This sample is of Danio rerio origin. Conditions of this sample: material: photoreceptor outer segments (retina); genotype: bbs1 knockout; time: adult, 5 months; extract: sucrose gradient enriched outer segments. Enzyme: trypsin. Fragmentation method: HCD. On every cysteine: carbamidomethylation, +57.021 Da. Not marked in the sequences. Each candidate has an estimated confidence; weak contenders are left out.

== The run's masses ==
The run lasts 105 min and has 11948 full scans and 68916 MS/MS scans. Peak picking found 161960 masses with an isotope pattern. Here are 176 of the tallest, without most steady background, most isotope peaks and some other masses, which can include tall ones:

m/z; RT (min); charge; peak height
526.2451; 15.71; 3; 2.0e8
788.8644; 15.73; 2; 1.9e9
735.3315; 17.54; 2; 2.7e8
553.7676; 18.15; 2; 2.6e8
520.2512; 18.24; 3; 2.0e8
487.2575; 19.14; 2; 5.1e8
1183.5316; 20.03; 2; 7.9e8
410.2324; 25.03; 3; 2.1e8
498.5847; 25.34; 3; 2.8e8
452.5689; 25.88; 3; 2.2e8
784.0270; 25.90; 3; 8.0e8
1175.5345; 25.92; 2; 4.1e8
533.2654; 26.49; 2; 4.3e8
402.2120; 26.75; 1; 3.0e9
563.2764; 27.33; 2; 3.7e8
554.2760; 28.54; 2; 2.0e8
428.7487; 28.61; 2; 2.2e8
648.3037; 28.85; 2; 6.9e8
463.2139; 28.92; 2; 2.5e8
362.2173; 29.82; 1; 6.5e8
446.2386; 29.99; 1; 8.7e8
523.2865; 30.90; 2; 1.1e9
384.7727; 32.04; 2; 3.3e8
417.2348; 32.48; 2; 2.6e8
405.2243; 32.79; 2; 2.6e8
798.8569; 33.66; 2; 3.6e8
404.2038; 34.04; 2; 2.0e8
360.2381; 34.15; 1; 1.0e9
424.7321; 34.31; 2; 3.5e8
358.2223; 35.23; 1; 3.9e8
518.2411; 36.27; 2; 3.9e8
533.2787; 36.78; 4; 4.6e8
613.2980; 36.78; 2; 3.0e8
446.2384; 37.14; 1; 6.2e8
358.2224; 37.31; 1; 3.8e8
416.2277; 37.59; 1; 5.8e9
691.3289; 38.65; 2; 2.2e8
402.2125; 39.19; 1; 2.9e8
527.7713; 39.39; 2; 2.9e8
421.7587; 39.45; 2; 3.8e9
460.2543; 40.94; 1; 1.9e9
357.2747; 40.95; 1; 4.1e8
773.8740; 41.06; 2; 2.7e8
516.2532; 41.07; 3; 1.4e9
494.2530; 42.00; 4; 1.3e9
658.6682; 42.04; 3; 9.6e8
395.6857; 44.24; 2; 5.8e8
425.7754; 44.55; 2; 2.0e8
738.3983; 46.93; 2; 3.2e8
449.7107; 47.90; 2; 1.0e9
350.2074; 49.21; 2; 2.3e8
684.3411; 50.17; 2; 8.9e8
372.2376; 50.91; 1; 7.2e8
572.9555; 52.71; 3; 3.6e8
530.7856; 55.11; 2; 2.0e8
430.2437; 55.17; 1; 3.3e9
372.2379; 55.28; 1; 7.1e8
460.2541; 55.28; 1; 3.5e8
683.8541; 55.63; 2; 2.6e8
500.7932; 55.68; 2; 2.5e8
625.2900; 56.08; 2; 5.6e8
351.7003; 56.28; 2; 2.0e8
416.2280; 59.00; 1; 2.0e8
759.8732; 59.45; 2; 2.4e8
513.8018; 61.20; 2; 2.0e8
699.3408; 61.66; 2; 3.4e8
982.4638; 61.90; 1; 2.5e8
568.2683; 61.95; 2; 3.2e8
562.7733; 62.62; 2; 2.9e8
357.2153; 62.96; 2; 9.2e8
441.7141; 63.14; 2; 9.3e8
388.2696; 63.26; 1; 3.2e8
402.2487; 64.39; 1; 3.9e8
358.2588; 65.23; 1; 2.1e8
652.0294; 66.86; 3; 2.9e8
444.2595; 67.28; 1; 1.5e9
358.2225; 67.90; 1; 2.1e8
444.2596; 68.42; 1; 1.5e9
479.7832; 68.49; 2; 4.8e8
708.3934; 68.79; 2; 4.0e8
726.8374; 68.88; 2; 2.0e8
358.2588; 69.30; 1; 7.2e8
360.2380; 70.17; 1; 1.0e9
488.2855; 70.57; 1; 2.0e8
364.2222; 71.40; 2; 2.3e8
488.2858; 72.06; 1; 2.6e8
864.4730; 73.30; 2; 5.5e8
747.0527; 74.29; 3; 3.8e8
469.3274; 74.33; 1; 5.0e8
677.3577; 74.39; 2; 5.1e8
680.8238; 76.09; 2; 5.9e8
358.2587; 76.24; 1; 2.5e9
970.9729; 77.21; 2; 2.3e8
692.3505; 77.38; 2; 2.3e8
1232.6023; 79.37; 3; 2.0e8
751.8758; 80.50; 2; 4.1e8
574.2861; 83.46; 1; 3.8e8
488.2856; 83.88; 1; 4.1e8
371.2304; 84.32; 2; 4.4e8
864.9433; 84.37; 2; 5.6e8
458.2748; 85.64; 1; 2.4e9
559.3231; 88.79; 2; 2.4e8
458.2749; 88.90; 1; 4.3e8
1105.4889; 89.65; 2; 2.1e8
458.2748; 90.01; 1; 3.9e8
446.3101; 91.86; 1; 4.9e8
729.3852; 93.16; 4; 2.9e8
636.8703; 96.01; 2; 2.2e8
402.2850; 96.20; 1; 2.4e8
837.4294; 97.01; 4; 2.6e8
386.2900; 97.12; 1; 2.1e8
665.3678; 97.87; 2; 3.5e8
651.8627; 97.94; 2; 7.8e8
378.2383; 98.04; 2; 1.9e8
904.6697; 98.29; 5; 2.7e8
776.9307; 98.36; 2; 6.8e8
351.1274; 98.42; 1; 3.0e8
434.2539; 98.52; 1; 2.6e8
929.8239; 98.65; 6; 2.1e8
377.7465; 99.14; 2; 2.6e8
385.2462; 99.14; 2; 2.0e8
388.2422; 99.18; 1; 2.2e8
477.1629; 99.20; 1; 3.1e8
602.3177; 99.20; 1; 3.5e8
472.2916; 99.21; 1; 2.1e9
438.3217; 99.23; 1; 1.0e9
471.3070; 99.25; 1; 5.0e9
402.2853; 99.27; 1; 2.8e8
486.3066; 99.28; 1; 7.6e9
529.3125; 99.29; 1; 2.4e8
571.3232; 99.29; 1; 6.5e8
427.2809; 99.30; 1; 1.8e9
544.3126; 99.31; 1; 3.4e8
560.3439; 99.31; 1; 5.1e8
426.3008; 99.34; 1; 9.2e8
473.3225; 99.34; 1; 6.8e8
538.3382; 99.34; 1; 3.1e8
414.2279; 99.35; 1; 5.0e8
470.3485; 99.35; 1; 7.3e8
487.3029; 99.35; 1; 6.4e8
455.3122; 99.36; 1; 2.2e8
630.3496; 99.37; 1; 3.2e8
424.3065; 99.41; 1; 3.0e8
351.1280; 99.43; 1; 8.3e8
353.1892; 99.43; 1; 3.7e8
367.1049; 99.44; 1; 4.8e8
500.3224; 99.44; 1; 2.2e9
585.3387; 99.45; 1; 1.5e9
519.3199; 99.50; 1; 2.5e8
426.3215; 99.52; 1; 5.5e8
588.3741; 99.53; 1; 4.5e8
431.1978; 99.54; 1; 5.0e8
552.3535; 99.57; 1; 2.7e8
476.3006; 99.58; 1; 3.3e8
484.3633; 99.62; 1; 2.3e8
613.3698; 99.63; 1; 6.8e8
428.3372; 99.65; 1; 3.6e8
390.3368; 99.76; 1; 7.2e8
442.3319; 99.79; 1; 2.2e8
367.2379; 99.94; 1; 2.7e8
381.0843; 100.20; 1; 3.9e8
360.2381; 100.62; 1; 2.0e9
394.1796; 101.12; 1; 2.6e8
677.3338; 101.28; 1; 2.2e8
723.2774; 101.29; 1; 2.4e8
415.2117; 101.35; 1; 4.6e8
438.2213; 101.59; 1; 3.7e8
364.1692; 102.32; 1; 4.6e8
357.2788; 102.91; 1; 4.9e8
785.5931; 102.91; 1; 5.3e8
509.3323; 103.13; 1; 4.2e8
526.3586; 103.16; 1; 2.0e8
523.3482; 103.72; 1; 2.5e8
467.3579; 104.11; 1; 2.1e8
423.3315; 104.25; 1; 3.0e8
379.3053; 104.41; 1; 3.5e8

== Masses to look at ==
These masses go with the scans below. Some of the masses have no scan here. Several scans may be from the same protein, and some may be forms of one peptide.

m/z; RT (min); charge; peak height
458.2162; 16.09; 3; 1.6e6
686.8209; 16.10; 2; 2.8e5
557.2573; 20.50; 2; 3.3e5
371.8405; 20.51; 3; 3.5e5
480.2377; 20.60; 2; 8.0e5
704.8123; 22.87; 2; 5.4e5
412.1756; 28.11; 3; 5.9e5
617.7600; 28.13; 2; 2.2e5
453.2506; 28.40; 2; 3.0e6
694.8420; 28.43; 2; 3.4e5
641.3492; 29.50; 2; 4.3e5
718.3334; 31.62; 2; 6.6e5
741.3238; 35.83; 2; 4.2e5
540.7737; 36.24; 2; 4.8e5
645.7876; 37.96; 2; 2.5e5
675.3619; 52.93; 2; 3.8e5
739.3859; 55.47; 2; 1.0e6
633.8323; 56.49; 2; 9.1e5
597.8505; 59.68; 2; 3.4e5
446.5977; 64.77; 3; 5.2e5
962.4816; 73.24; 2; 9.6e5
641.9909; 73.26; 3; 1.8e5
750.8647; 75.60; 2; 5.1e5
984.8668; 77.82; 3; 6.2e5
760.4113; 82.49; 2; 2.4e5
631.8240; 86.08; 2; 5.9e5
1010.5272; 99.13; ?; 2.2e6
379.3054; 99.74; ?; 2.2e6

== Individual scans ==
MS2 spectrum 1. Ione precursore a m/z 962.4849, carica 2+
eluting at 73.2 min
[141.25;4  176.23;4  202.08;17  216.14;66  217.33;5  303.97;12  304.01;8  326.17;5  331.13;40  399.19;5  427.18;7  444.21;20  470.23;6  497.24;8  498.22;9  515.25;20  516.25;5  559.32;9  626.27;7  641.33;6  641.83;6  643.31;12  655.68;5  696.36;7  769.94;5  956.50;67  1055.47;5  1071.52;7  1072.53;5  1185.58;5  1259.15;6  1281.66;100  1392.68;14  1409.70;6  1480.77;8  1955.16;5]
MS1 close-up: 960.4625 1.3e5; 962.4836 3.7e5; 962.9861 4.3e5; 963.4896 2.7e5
Fragment annotation: y6 = 559.32, y9 +PNW = 956.50, y10 +D = 1071.52, y12 +PL = 1281.66, y12(2+) = 641.33, b2 +SN = 202.08, b3 +E = 331.13, b4 +L = 444.21, b6 +AQ = 643.31, y13-H2O(2+) = 696.36, b4-NH3 = 427.18, b5-H2O = 497.24, b5-NH3 = 498.22, internal PLD = 326.17, internal PNWNGG = 626.27, y12(2+) iso1 = 641.83
ID: SNELAQPLDPNWNGGLAK (prob. 90%)
Source protein: Solute carrier family 6 member 6b isoform X1 (slc6a6b, A0AC58IEX0)

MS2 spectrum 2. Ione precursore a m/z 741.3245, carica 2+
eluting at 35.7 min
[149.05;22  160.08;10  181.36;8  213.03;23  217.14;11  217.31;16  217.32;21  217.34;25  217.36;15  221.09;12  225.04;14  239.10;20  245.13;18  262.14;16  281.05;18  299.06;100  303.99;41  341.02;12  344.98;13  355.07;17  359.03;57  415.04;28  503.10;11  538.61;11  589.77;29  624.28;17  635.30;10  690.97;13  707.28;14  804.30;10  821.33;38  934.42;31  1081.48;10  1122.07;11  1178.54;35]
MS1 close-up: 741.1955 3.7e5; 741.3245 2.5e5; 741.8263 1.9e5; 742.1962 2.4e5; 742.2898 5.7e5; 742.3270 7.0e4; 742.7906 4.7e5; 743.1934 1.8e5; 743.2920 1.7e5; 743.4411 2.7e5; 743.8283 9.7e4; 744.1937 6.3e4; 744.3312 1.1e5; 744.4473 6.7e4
Fragment annotation: y2 +DK = 262.14, y6 = 707.28, y7 +N = 821.33, y8 +I = 934.42, y9 +F = 1081.48, y10 +P = 1178.54, y10(2+) = 589.77, y7-NH3 = 804.30, y11-H2O(2+) = 624.28
ID: ESSPFINNTDDDK (prob. 99%)
Source protein: Solute carrier family 12 member 7 isoform X1 (slc12a7b, A0A8M2BA14)

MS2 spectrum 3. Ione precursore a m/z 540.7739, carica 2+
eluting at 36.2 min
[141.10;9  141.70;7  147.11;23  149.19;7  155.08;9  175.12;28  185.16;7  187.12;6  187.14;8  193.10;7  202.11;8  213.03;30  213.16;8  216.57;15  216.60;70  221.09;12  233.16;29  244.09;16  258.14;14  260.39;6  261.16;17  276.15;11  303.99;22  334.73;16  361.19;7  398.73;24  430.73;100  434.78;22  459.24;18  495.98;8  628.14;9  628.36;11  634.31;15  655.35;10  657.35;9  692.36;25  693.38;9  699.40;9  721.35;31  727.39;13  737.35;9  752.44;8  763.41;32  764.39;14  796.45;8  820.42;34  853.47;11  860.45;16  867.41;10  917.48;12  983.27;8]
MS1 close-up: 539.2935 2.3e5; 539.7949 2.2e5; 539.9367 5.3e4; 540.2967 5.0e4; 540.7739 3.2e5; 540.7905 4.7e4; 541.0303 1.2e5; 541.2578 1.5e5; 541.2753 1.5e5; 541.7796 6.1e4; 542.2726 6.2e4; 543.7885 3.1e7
Fragment annotation: y1 +K = 147.11, y2 +E = 276.15, y6 = 692.36, y7 +A = 763.41, y8 +P = 860.45, y8(2+) = 430.73, y9 +G = 917.48, y9(2+) = 459.24, b2 +YG = 221.09, y2-H2O = 258.14, y6-CH4SO = 628.36, y7-CH4SO = 699.40, y8-CH4SO = 796.45, y8-CH4SO(2+) = 398.73, y9-CH4SO = 853.47, a2 = 193.10
ID: YGPAGM[+15.9949]LVEK (prob. 99%)
Source protein: Solute carrier family 12 member 7 isoform X1 (slc12a7b, A0A8M2BA14)

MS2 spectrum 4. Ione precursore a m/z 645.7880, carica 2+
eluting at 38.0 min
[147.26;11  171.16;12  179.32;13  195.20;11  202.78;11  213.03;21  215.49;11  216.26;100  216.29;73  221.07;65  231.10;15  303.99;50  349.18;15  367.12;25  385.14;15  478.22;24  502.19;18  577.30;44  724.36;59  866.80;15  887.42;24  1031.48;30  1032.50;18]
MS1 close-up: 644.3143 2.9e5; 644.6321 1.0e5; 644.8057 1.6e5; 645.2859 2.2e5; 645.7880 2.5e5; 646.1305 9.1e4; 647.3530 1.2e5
Fragment annotation: y3 +SSR = 349.18, y4 +E = 478.22, y5 +V = 577.30, y6 +F = 724.36, y7 +Y = 887.42, y9 +GS = 1031.48, b4-H2O = 385.14, a2 = 231.10
ID: EEGSYFVESSR isolated at M+1 (prob. 99%)
Source protein: Protein RUFY3 isoform X1 (rufy3, A0AC58JIY8)

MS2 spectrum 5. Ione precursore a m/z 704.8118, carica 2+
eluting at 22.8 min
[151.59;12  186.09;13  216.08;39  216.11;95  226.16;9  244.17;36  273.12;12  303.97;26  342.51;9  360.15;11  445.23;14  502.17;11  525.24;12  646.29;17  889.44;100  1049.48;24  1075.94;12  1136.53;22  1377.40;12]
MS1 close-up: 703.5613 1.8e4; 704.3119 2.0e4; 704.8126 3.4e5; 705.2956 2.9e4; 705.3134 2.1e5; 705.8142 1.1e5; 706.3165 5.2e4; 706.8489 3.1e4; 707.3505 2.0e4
Fragment annotation: y2 +PK = 244.17, y7 = 889.44, y7(2+) = 445.23, y8 +C = 1049.48, y8(2+) = 525.24, b3 +GGA = 186.09, b4 +S = 273.12, b5 +S = 360.15, y2-H2O = 226.16, b6-H2O = 502.17, internal PQEYQ = 646.29
ID: GGASSCPQEYQPK (prob. 90%)
Source protein: Solute carrier family 6 member 6b isoform X1 (slc6a6b, A0AC58IEX0)

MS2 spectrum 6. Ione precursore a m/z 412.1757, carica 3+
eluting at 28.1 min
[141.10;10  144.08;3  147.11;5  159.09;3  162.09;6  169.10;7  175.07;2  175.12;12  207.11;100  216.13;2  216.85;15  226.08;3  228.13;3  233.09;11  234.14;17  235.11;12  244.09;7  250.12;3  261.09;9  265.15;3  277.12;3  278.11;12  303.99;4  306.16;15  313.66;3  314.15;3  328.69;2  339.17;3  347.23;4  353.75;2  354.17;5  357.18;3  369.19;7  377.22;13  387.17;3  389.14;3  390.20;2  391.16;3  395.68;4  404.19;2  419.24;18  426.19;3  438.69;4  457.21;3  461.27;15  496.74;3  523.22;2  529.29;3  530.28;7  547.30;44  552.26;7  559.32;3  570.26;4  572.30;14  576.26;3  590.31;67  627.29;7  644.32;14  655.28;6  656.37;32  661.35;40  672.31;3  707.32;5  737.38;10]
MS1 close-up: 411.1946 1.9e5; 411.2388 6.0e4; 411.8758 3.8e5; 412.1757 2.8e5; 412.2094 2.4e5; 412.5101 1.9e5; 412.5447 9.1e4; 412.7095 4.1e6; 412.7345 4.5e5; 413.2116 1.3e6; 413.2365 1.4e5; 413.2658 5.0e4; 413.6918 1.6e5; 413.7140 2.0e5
Fragment annotation: y1 +K = 147.11, y3 +NE = 390.20, y5 +GE = 576.26, y7(2+) +HY = 438.69, y8-NH3(2+) = 523.22, imm W = 159.09
ID: DGWHYGENEK (prob. 90%)
Source protein: BAR/IMD domain-containing adapter protein 2 (baiap2a, A0A8M2BAV5)

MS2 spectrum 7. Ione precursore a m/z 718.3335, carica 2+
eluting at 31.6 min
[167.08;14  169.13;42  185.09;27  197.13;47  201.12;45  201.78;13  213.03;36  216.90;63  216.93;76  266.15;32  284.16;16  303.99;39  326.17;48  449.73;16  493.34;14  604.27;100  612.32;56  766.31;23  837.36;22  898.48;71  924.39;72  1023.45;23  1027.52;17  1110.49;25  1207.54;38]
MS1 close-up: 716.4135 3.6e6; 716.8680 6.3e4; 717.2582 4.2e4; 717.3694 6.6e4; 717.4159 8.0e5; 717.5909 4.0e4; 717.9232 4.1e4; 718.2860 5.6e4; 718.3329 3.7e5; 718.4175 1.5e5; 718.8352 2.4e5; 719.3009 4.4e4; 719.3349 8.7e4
Fragment annotation: y7 = 766.31, y8 +A = 837.36, y9 +S = 924.39, y10 +V = 1023.45, y11 +S = 1110.49, y12 +P = 1207.54, y12(2+) = 604.27, b3 +DIP = 326.17, a2 = 201.12, internal PS-H2O = 167.08, internal PS = 185.09, internal PSV-H2O = 266.15, internal PSV = 284.16
ID: DIPSVSASDSSQDK (prob. 90%)
Source protein: Solute carrier family 12 member 7 isoform X1 (slc12a7b, A0A8M2BA14)

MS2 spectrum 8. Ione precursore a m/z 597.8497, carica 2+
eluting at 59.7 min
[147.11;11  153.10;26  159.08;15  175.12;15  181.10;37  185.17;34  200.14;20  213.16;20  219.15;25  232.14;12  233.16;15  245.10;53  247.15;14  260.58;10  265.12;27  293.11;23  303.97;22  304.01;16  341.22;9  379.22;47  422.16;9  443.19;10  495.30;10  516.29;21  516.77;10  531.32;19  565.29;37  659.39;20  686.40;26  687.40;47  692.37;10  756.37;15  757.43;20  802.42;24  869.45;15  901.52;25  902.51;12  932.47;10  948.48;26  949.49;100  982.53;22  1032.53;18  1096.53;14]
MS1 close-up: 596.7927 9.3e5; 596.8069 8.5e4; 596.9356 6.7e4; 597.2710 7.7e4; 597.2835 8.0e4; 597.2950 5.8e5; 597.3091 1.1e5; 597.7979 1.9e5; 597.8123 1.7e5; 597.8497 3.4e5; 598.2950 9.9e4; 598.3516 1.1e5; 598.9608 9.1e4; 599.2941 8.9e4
Fragment annotation: y1 +K = 147.11, y3 +PP = 341.22, y5 +PG = 495.30, y7 +NM[+15.9949] = 756.37, y8 +L = 869.45, y9 +L = 982.53, b2 +LV = 213.16, y7-CH4SO = 692.37, a2 = 185.17
ID: LVLLNM[+15.9949]PGPPK (prob. 90%)
Source protein: Solute carrier family 12 member 7 isoform X1 (slc12a7b, A0A8M2BA14)

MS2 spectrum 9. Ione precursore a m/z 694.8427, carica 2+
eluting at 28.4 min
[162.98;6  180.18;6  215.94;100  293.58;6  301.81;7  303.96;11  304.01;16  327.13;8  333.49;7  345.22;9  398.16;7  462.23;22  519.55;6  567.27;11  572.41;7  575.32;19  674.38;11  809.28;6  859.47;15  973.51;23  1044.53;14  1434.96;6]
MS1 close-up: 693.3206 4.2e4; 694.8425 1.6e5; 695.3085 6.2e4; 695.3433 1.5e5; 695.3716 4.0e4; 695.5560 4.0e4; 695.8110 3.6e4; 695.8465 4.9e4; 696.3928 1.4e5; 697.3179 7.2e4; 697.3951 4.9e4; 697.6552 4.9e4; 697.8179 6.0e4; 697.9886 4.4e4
Fragment annotation: y4 = 462.23, y5 +L = 575.32, y6 +V = 674.38, y8 +GQ = 859.47, y9 +N = 973.51, y10 +A = 1044.53, b4-H2O = 327.13, b5-H2O = 398.16
ID: ADGTANGQVLGETR (prob. 90%)
Source protein: Protein RUFY3 isoform X1 (rufy3, A0AC58JIY8)

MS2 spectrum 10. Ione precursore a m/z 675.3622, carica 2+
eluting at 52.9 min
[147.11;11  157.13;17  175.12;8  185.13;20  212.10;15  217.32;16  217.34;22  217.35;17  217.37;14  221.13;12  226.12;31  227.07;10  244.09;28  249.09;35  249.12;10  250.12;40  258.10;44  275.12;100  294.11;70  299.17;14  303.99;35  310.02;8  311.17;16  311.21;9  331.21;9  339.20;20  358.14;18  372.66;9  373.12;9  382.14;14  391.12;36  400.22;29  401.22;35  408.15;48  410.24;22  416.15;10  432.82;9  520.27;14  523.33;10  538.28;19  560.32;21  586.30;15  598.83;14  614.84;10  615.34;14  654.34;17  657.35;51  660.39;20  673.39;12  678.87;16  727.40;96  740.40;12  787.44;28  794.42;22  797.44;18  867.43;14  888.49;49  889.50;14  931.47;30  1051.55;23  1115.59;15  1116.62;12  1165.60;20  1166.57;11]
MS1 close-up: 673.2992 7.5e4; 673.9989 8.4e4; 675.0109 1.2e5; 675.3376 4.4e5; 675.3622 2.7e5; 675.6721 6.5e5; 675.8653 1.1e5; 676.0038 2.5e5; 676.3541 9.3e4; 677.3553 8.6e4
Fragment annotation: y1 +R = 175.12, y3 +GV = 331.21, y5 +TQ = 560.32, y6 +L = 673.39, y7 +N = 787.44, y8 +T = 888.49, y9 +Y = 1051.55, y10 +N = 1165.60, b2 +LA = 185.13, b3 +N = 299.17, a2 = 157.13
ID: LANYTNLTQGVR (prob. 99%)
Source protein: Solute carrier family 12 member 7 isoform X1 (slc12a7b, A0A8M2BA14)

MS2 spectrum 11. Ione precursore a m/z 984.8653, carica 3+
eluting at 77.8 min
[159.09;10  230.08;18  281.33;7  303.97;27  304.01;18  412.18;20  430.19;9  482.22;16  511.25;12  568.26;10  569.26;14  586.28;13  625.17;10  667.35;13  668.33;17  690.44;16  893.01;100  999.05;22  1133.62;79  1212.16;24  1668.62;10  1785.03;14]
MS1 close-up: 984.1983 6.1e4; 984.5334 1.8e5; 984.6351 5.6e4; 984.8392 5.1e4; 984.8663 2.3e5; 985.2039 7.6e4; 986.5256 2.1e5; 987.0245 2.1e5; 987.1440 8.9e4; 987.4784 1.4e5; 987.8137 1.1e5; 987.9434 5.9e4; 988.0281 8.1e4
Fragment annotation: y17 = 1785.03, y17(2+) = 893.01, y19(2+) +PD = 999.05, y22(2+) +PAT = 1133.62, b2 +DN = 230.08, b4 +LS = 430.19, b6 +VG = 586.28, b4-H2O = 412.18, b5-H2O = 511.25, b6-H2O = 568.26, b6-NH3 = 569.26, b7-H2O = 667.35, b7-NH3 = 668.33, internal PATPD = 482.22
ID: DNLSVGVPATPDPPAPVAKPEPVVVEEVK isolated at M+2 (prob. 60%)
Source protein: Jupiter microtubule associated homolog 2 (jpt2, F1Q6E4), if the peptide is right

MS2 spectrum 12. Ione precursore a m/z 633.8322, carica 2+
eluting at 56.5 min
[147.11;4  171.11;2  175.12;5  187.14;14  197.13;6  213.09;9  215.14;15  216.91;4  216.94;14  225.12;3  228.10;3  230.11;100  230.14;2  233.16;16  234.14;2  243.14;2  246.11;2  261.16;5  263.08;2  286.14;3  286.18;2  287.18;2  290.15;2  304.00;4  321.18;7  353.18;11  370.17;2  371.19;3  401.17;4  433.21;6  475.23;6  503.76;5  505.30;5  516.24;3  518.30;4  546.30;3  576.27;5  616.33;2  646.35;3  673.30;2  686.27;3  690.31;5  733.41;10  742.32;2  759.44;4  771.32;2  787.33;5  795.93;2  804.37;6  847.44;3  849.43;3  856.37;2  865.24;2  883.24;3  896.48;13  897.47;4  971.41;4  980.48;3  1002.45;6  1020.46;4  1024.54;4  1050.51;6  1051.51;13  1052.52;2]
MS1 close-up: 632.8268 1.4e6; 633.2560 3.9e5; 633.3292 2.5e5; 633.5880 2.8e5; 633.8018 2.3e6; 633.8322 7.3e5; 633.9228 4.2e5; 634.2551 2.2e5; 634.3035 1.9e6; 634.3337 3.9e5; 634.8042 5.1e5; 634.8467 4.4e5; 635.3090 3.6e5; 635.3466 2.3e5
Fragment annotation: y1 +K = 147.11, y2 +S = 234.14, y3 +S = 321.18, y5 +AI = 505.30, y7 +VE = 733.41, y8 +Y = 896.48, y9 +Q = 1024.54, b2 +EL = 243.14, b3 +Q = 371.19, y6-H2O = 616.33, y9-H2O(2+) = 503.76, b2-H2O = 225.12, b3-H2O = 353.18, b4-H2O = 516.24, a2 = 215.14
ID: ELQYVEAISSK (prob. 99%)
Source protein: BAR/IMD domain-containing adapter protein 2 (baiap2a, A0A8M2BAV5)

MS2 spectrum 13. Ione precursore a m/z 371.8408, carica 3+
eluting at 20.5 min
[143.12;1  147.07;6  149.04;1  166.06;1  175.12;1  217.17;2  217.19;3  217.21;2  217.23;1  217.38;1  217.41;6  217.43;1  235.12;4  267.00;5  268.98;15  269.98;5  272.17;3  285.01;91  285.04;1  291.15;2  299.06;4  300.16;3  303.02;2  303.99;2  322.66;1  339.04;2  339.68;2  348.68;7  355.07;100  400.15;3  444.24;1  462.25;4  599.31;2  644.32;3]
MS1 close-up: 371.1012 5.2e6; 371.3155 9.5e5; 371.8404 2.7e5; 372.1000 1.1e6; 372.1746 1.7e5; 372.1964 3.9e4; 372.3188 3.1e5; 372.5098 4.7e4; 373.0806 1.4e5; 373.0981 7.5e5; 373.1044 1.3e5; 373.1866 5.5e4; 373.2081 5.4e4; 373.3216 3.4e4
Fragment annotation: y1 +R = 175.12, y3 +TW = 462.25, y4 +H = 599.31, y4(2+) = 300.16, y5(2+) +P = 348.68, y3-H2O = 444.24, y4-H2O(2+) = 291.15, y5-H2O(2+) = 339.68, b4-H2O = 400.15
ID: QSSDPHTWR (prob. 90%)
Source protein: Solute carrier family 12 member 7 isoform X1 (slc12a7b, A0A8M2BA14)

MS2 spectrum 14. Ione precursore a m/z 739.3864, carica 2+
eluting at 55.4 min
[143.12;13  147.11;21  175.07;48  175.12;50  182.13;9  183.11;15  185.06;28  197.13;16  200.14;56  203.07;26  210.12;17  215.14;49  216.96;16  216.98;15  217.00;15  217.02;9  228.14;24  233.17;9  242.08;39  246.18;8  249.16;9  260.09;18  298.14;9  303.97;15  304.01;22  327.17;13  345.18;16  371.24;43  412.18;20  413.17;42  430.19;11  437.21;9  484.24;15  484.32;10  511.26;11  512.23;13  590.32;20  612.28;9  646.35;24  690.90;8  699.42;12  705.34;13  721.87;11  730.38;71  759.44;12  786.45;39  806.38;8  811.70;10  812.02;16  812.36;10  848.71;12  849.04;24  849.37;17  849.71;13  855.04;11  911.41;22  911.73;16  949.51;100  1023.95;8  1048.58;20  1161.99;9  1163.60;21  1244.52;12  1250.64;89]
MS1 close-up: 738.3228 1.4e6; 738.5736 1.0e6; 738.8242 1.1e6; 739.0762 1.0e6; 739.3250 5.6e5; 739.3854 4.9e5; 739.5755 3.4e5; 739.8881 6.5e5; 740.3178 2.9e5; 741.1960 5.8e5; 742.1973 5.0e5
Fragment annotation: y1 +R = 175.12, y3 +PV = 371.24, y4 +L = 484.32, y6 +NT = 699.42, y7 +S = 786.45, y8 +Y = 949.51, y9 +V = 1048.58, y10 +D = 1163.60, y11 +S = 1250.64, b2 +QV = 228.14, b4 +SD = 430.19, b2-H2O = 210.12, b3-NH3 = 298.14, b4-H2O = 412.18, b4-NH3 = 413.17, b5-H2O = 511.26, b5-NH3 = 512.23, a2 = 200.14, precursor-H2O(2+) = 730.38, internal SD-CO = 175.07, internal SD-H2O = 185.06, internal PV = 197.13, internal SD = 203.07, internal TL = 215.14
ID: QVSDVYSNTLPVR (prob. 99%)
Source protein: BAR/IMD domain-containing adapter protein 2 (baiap2a, A0A8M2BAV5)

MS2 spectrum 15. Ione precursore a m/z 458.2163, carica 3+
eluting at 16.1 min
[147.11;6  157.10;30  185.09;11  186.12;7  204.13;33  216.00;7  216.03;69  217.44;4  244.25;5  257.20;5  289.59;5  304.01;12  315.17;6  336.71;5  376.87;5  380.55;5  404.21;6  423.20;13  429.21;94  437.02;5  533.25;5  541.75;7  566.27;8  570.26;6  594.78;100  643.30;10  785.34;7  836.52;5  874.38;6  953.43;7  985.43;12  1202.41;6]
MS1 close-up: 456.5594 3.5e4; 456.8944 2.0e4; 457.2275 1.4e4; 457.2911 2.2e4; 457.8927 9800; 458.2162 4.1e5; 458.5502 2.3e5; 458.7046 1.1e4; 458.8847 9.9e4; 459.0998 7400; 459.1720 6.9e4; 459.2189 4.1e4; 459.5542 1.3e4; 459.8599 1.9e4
Fragment annotation: y1 +K = 147.11, y2 +G = 204.13, y4 +AE = 404.21, y5 +E = 533.25, y8 +PED = 874.38, y10(2+) +TR = 566.27, y11(2+) +G = 594.78, y12(2+) +P = 643.30, y12(3+) = 429.21, b2 +SP = 185.09, y2-H2O = 186.12, y3-H2O = 315.17, a2 = 157.10
ID: SPGTRPEDEAEGK (prob. 99%)
Source protein: Solute carrier family 6 member 6b isoform X1 (slc6a6b, A0AC58IEX0)

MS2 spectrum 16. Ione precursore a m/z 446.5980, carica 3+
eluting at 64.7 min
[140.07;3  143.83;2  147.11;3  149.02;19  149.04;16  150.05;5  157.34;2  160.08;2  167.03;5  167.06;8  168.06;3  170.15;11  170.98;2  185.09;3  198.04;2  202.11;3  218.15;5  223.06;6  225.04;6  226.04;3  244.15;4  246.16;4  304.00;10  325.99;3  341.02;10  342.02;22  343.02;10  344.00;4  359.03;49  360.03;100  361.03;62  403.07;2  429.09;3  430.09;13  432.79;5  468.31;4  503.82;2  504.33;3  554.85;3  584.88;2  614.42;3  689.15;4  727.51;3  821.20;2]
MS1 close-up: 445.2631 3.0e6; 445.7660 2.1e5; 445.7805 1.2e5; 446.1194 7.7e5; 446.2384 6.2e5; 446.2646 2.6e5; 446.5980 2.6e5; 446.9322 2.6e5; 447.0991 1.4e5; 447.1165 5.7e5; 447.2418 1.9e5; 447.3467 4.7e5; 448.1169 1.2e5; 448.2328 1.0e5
Fragment annotation: y1 +K = 147.11, y2 +A = 218.15, y6 = 614.42, y7 +L = 727.51, y8(2+) +H = 432.79, y9(2+) +A = 468.31, y10(2+) +A = 503.82, y10(2+) iso1 = 504.33
ID: ETTAAHLALLVAK (prob. 90%)
Source protein: Solute carrier family 12 member 7 isoform X1 (slc12a7b, A0A8M2BA14)

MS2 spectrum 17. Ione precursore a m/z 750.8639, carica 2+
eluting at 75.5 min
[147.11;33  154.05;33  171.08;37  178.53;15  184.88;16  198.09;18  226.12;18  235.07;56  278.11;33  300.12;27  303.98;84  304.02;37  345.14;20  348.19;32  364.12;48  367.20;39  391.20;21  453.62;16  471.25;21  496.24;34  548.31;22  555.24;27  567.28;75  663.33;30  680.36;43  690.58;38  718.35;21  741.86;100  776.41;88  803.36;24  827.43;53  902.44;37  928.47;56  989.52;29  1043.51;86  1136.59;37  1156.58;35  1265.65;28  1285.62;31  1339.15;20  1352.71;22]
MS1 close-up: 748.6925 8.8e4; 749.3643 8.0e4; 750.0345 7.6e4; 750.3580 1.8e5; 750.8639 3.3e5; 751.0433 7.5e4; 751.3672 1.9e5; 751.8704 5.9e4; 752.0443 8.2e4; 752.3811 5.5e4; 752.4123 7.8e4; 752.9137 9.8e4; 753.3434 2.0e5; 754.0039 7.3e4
Fragment annotation: y1 +K = 147.11, y3 +GY = 367.20, y4 +E = 496.24, y5 +A = 567.28, y6 +I = 680.36, y7 +F = 827.43, y8 +T = 928.47, y9 +D = 1043.51, y10 +L = 1156.58, y11 +E = 1285.62, b3 +QSE = 345.14, y6-NH3 = 663.33, b2-H2O = 198.09, b5-H2O = 555.24, b7-H2O = 803.36, precursor-H2O(2+) = 741.86
ID: QSELDTFIAEGYK (prob. 99%)
Source protein: BAR/IMD domain-containing adapter protein 2 (baiap2a, A0A8M2BAV5)

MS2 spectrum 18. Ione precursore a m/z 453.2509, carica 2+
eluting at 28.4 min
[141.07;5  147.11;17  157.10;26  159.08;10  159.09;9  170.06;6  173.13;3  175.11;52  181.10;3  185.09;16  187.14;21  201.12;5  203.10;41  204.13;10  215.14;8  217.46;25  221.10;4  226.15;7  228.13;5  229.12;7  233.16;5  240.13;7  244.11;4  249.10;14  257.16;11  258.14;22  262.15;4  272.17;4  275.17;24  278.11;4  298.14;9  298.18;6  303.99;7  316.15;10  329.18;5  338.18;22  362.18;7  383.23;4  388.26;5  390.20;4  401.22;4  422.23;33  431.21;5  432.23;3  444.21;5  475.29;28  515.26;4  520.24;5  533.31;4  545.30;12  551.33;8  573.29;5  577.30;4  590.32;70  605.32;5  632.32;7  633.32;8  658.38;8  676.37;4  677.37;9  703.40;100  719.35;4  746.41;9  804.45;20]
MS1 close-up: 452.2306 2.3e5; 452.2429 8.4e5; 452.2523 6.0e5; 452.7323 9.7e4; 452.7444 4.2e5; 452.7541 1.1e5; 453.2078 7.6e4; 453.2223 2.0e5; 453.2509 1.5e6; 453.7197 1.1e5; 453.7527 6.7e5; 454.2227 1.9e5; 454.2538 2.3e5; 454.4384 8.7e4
Fragment annotation: y1 +K = 147.11, y2 +Q = 275.17, y3 +I = 388.26, y4 +S = 475.29, y5 +D = 590.32, y6 +L = 703.40, y7 +T = 804.45, b2 +TT = 203.10, b4 +LD = 431.21, y2-H2O = 257.16, y2-NH3 = 258.14, y5-NH3 = 573.29, b2-H2O = 185.09, b3-H2O = 298.18, a2 = 175.11, internal SI-CO = 173.13, internal TL-CO = 187.14, internal SI = 201.12, internal TL = 215.14, internal LD = 229.12, internal LDS-H2O = 298.14, internal LDS = 316.15, internal SIQ = 329.18, internal DSIQ = 444.21
ID: TTLDSIQK (prob. 99%)
Source protein: Tetraspanin (cd63, Q6P2T9)

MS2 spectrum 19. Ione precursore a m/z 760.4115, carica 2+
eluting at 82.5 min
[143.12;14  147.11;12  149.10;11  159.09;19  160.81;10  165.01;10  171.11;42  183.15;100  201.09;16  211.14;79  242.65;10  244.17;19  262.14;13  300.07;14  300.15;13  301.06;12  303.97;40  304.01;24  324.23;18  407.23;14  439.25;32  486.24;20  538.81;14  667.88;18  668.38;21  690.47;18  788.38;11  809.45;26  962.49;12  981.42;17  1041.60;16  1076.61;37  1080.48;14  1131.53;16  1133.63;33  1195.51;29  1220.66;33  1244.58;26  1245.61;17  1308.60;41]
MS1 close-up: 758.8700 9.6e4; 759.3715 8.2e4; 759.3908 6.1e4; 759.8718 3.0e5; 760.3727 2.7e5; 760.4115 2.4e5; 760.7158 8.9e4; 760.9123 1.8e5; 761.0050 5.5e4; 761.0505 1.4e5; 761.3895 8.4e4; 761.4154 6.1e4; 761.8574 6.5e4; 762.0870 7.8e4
Fragment annotation: y1 +K = 147.11, y2 +P = 244.17, y3 +Y = 407.23, y7 = 809.45, y10 +PGL = 1076.61, y10(2+) = 538.81, y11 +G = 1133.63, y12 +S = 1220.66, b2 +VA = 171.11, b3 +E = 300.15, a2 = 143.12
ID: VAESGPGLAFIAYPK (prob. 99%)
Source protein: Solute carrier family 6 member 6b isoform X1 (slc6a6b, A0AC58IEX0)

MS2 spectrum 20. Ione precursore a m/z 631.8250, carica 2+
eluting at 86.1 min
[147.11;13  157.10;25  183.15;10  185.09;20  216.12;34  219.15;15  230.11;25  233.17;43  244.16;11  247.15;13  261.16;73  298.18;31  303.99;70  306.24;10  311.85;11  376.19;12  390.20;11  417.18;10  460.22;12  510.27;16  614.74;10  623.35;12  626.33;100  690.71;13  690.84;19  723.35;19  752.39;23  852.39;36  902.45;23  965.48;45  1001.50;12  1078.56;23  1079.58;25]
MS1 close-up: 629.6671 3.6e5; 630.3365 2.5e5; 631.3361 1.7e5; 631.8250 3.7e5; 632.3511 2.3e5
Fragment annotation: y1 +K = 147.11, y2 +N = 261.16, y3 +E = 390.20, y5 +FW = 723.35, y6 +E = 852.39, y7 +I = 965.48, y8 +I = 1078.56, b2 +SP = 185.09, b3 +I = 298.18, a2 = 157.10
ID: SPIIEFWENK (prob. 99%)
Source protein: a variant or close relative of Solute carrier family 6 member 6b isoform X1 (slc6a6b, A0AC58IEX0)

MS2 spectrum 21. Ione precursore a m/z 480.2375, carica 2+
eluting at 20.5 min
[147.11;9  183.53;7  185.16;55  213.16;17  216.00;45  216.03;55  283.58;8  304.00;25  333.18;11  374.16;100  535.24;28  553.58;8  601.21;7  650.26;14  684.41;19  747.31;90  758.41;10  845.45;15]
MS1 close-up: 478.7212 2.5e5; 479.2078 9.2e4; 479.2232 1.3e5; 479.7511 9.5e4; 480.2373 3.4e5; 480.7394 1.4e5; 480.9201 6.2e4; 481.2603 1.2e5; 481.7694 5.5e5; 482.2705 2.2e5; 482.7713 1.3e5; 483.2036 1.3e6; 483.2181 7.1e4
Fragment annotation: y1 +K = 147.11, y3 +GE = 333.18, y5 +SD = 535.24, y6 +D = 650.26, y7 +P = 747.31, y7(2+) = 374.16, b2 +VL = 213.16, a2 = 185.16
ID: VLPDSDGEK (prob. 99%)
Source protein: BAR/IMD domain-containing adapter protein 2 (baiap2a, A0A8M2BAV5)

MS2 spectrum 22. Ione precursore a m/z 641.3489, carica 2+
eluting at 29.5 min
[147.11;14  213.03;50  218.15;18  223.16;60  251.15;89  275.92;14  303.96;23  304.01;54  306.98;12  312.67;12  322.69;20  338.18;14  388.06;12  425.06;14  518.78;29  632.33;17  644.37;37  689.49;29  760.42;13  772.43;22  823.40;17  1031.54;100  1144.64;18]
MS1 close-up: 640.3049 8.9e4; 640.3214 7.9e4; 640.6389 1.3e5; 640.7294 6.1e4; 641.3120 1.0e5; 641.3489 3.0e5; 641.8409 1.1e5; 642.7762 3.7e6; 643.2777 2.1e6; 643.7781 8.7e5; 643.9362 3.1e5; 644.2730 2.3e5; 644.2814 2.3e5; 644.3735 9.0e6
Fragment annotation: y1 +K = 147.11, y2 +A = 218.15, y10 = 1031.54, y11 +L = 1144.64, b2 +HL = 251.15, b3 +S = 338.18, b8 = 823.40, a2 = 223.16, precursor-H2O(2+) = 632.33
ID: HLSASVNNLQAK (prob. 95%)
Source protein: Protein RUFY3 isoform X1 (rufy3, A0AC58JIY8)

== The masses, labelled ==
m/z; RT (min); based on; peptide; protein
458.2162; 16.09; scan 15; SPGTRPEDEAEGK; slc6a6b
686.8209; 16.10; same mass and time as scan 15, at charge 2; SPGTRPEDEAEGK; slc6a6b
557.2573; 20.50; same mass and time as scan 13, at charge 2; QSSDPHTWR; slc12a7b
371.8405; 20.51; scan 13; QSSDPHTWR; slc12a7b
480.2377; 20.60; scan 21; VLPDSDGEK; baiap2a
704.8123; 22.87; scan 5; GGASSCPQEYQPK; slc6a6b
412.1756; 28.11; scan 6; DGWHYGENEK; baiap2a
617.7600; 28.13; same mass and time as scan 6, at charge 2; DGWHYGENEK; baiap2a
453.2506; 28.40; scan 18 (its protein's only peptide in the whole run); TTLDSIQK; cd63 (rests on one peptide)
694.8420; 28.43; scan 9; ADGTANGQVLGETR; rufy3
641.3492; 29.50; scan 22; HLSASVNNLQAK; rufy3
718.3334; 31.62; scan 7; DIPSVSASDSSQDK; slc12a7b
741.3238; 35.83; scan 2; ESSPFINNTDDDK; slc12a7b
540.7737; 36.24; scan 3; YGPAGM[+15.9949]LVEK; slc12a7b
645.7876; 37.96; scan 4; EEGSYFVESSR isolated at M+1; rufy3
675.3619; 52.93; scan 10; LANYTNLTQGVR; slc12a7b
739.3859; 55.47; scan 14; QVSDVYSNTLPVR; baiap2a
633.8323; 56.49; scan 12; ELQYVEAISSK; baiap2a
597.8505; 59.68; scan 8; LVLLNM[+15.9949]PGPPK; slc12a7b
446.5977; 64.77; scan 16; ETTAAHLALLVAK; slc12a7b
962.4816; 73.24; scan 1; SNELAQPLDPNWNGGLAK; slc6a6b
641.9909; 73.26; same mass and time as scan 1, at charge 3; SNELAQPLDPNWNGGLAK; slc6a6b
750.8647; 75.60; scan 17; QSELDTFIAEGYK; baiap2a
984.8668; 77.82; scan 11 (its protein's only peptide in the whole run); DNLSVGVPATPDPPAPVAKPEPVVVEEVK isolated at M+2 (uncertain); jpt2, if the peptide is right (rests on one peptide)
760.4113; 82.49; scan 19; VAESGPGLAFIAYPK; slc6a6b
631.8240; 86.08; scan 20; SPIIEFWENK; a variant or close relative of slc6a6b
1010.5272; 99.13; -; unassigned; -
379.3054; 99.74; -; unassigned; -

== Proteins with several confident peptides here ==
- Scans 1, 5, 15, 19 and 20: 5 peptides of Solute carrier family 6 member 6b isoform X1 (slc6a6b, A0AC58IEX0) or of its close relatives.
- Scans 2, 3, 7, 8, 10, 13 and 16: 7 peptides of Solute carrier family 12 member 7 isoform X1 (slc12a7b, A0A8M2BA14). These scans cover residues 61-73, 102-113, 399-422, 816-824, 832-844 and 1091-1101 of its 1138 residues.
- Scans 4, 9 and 22: 3 peptides of Protein RUFY3 isoform X1 (rufy3, A0AC58JIY8). These scans cover residues 326-337, 371-381 and 386-399 of its 688 residues.
- Scans 6, 12, 14, 17 and 21: 5 peptides of BAR/IMD domain-containing adapter protein 2 (baiap2a, A0A8M2BAV5). These scans cover residues 167-190, 349-361, 428-437 and 451-459 of its 549 residues.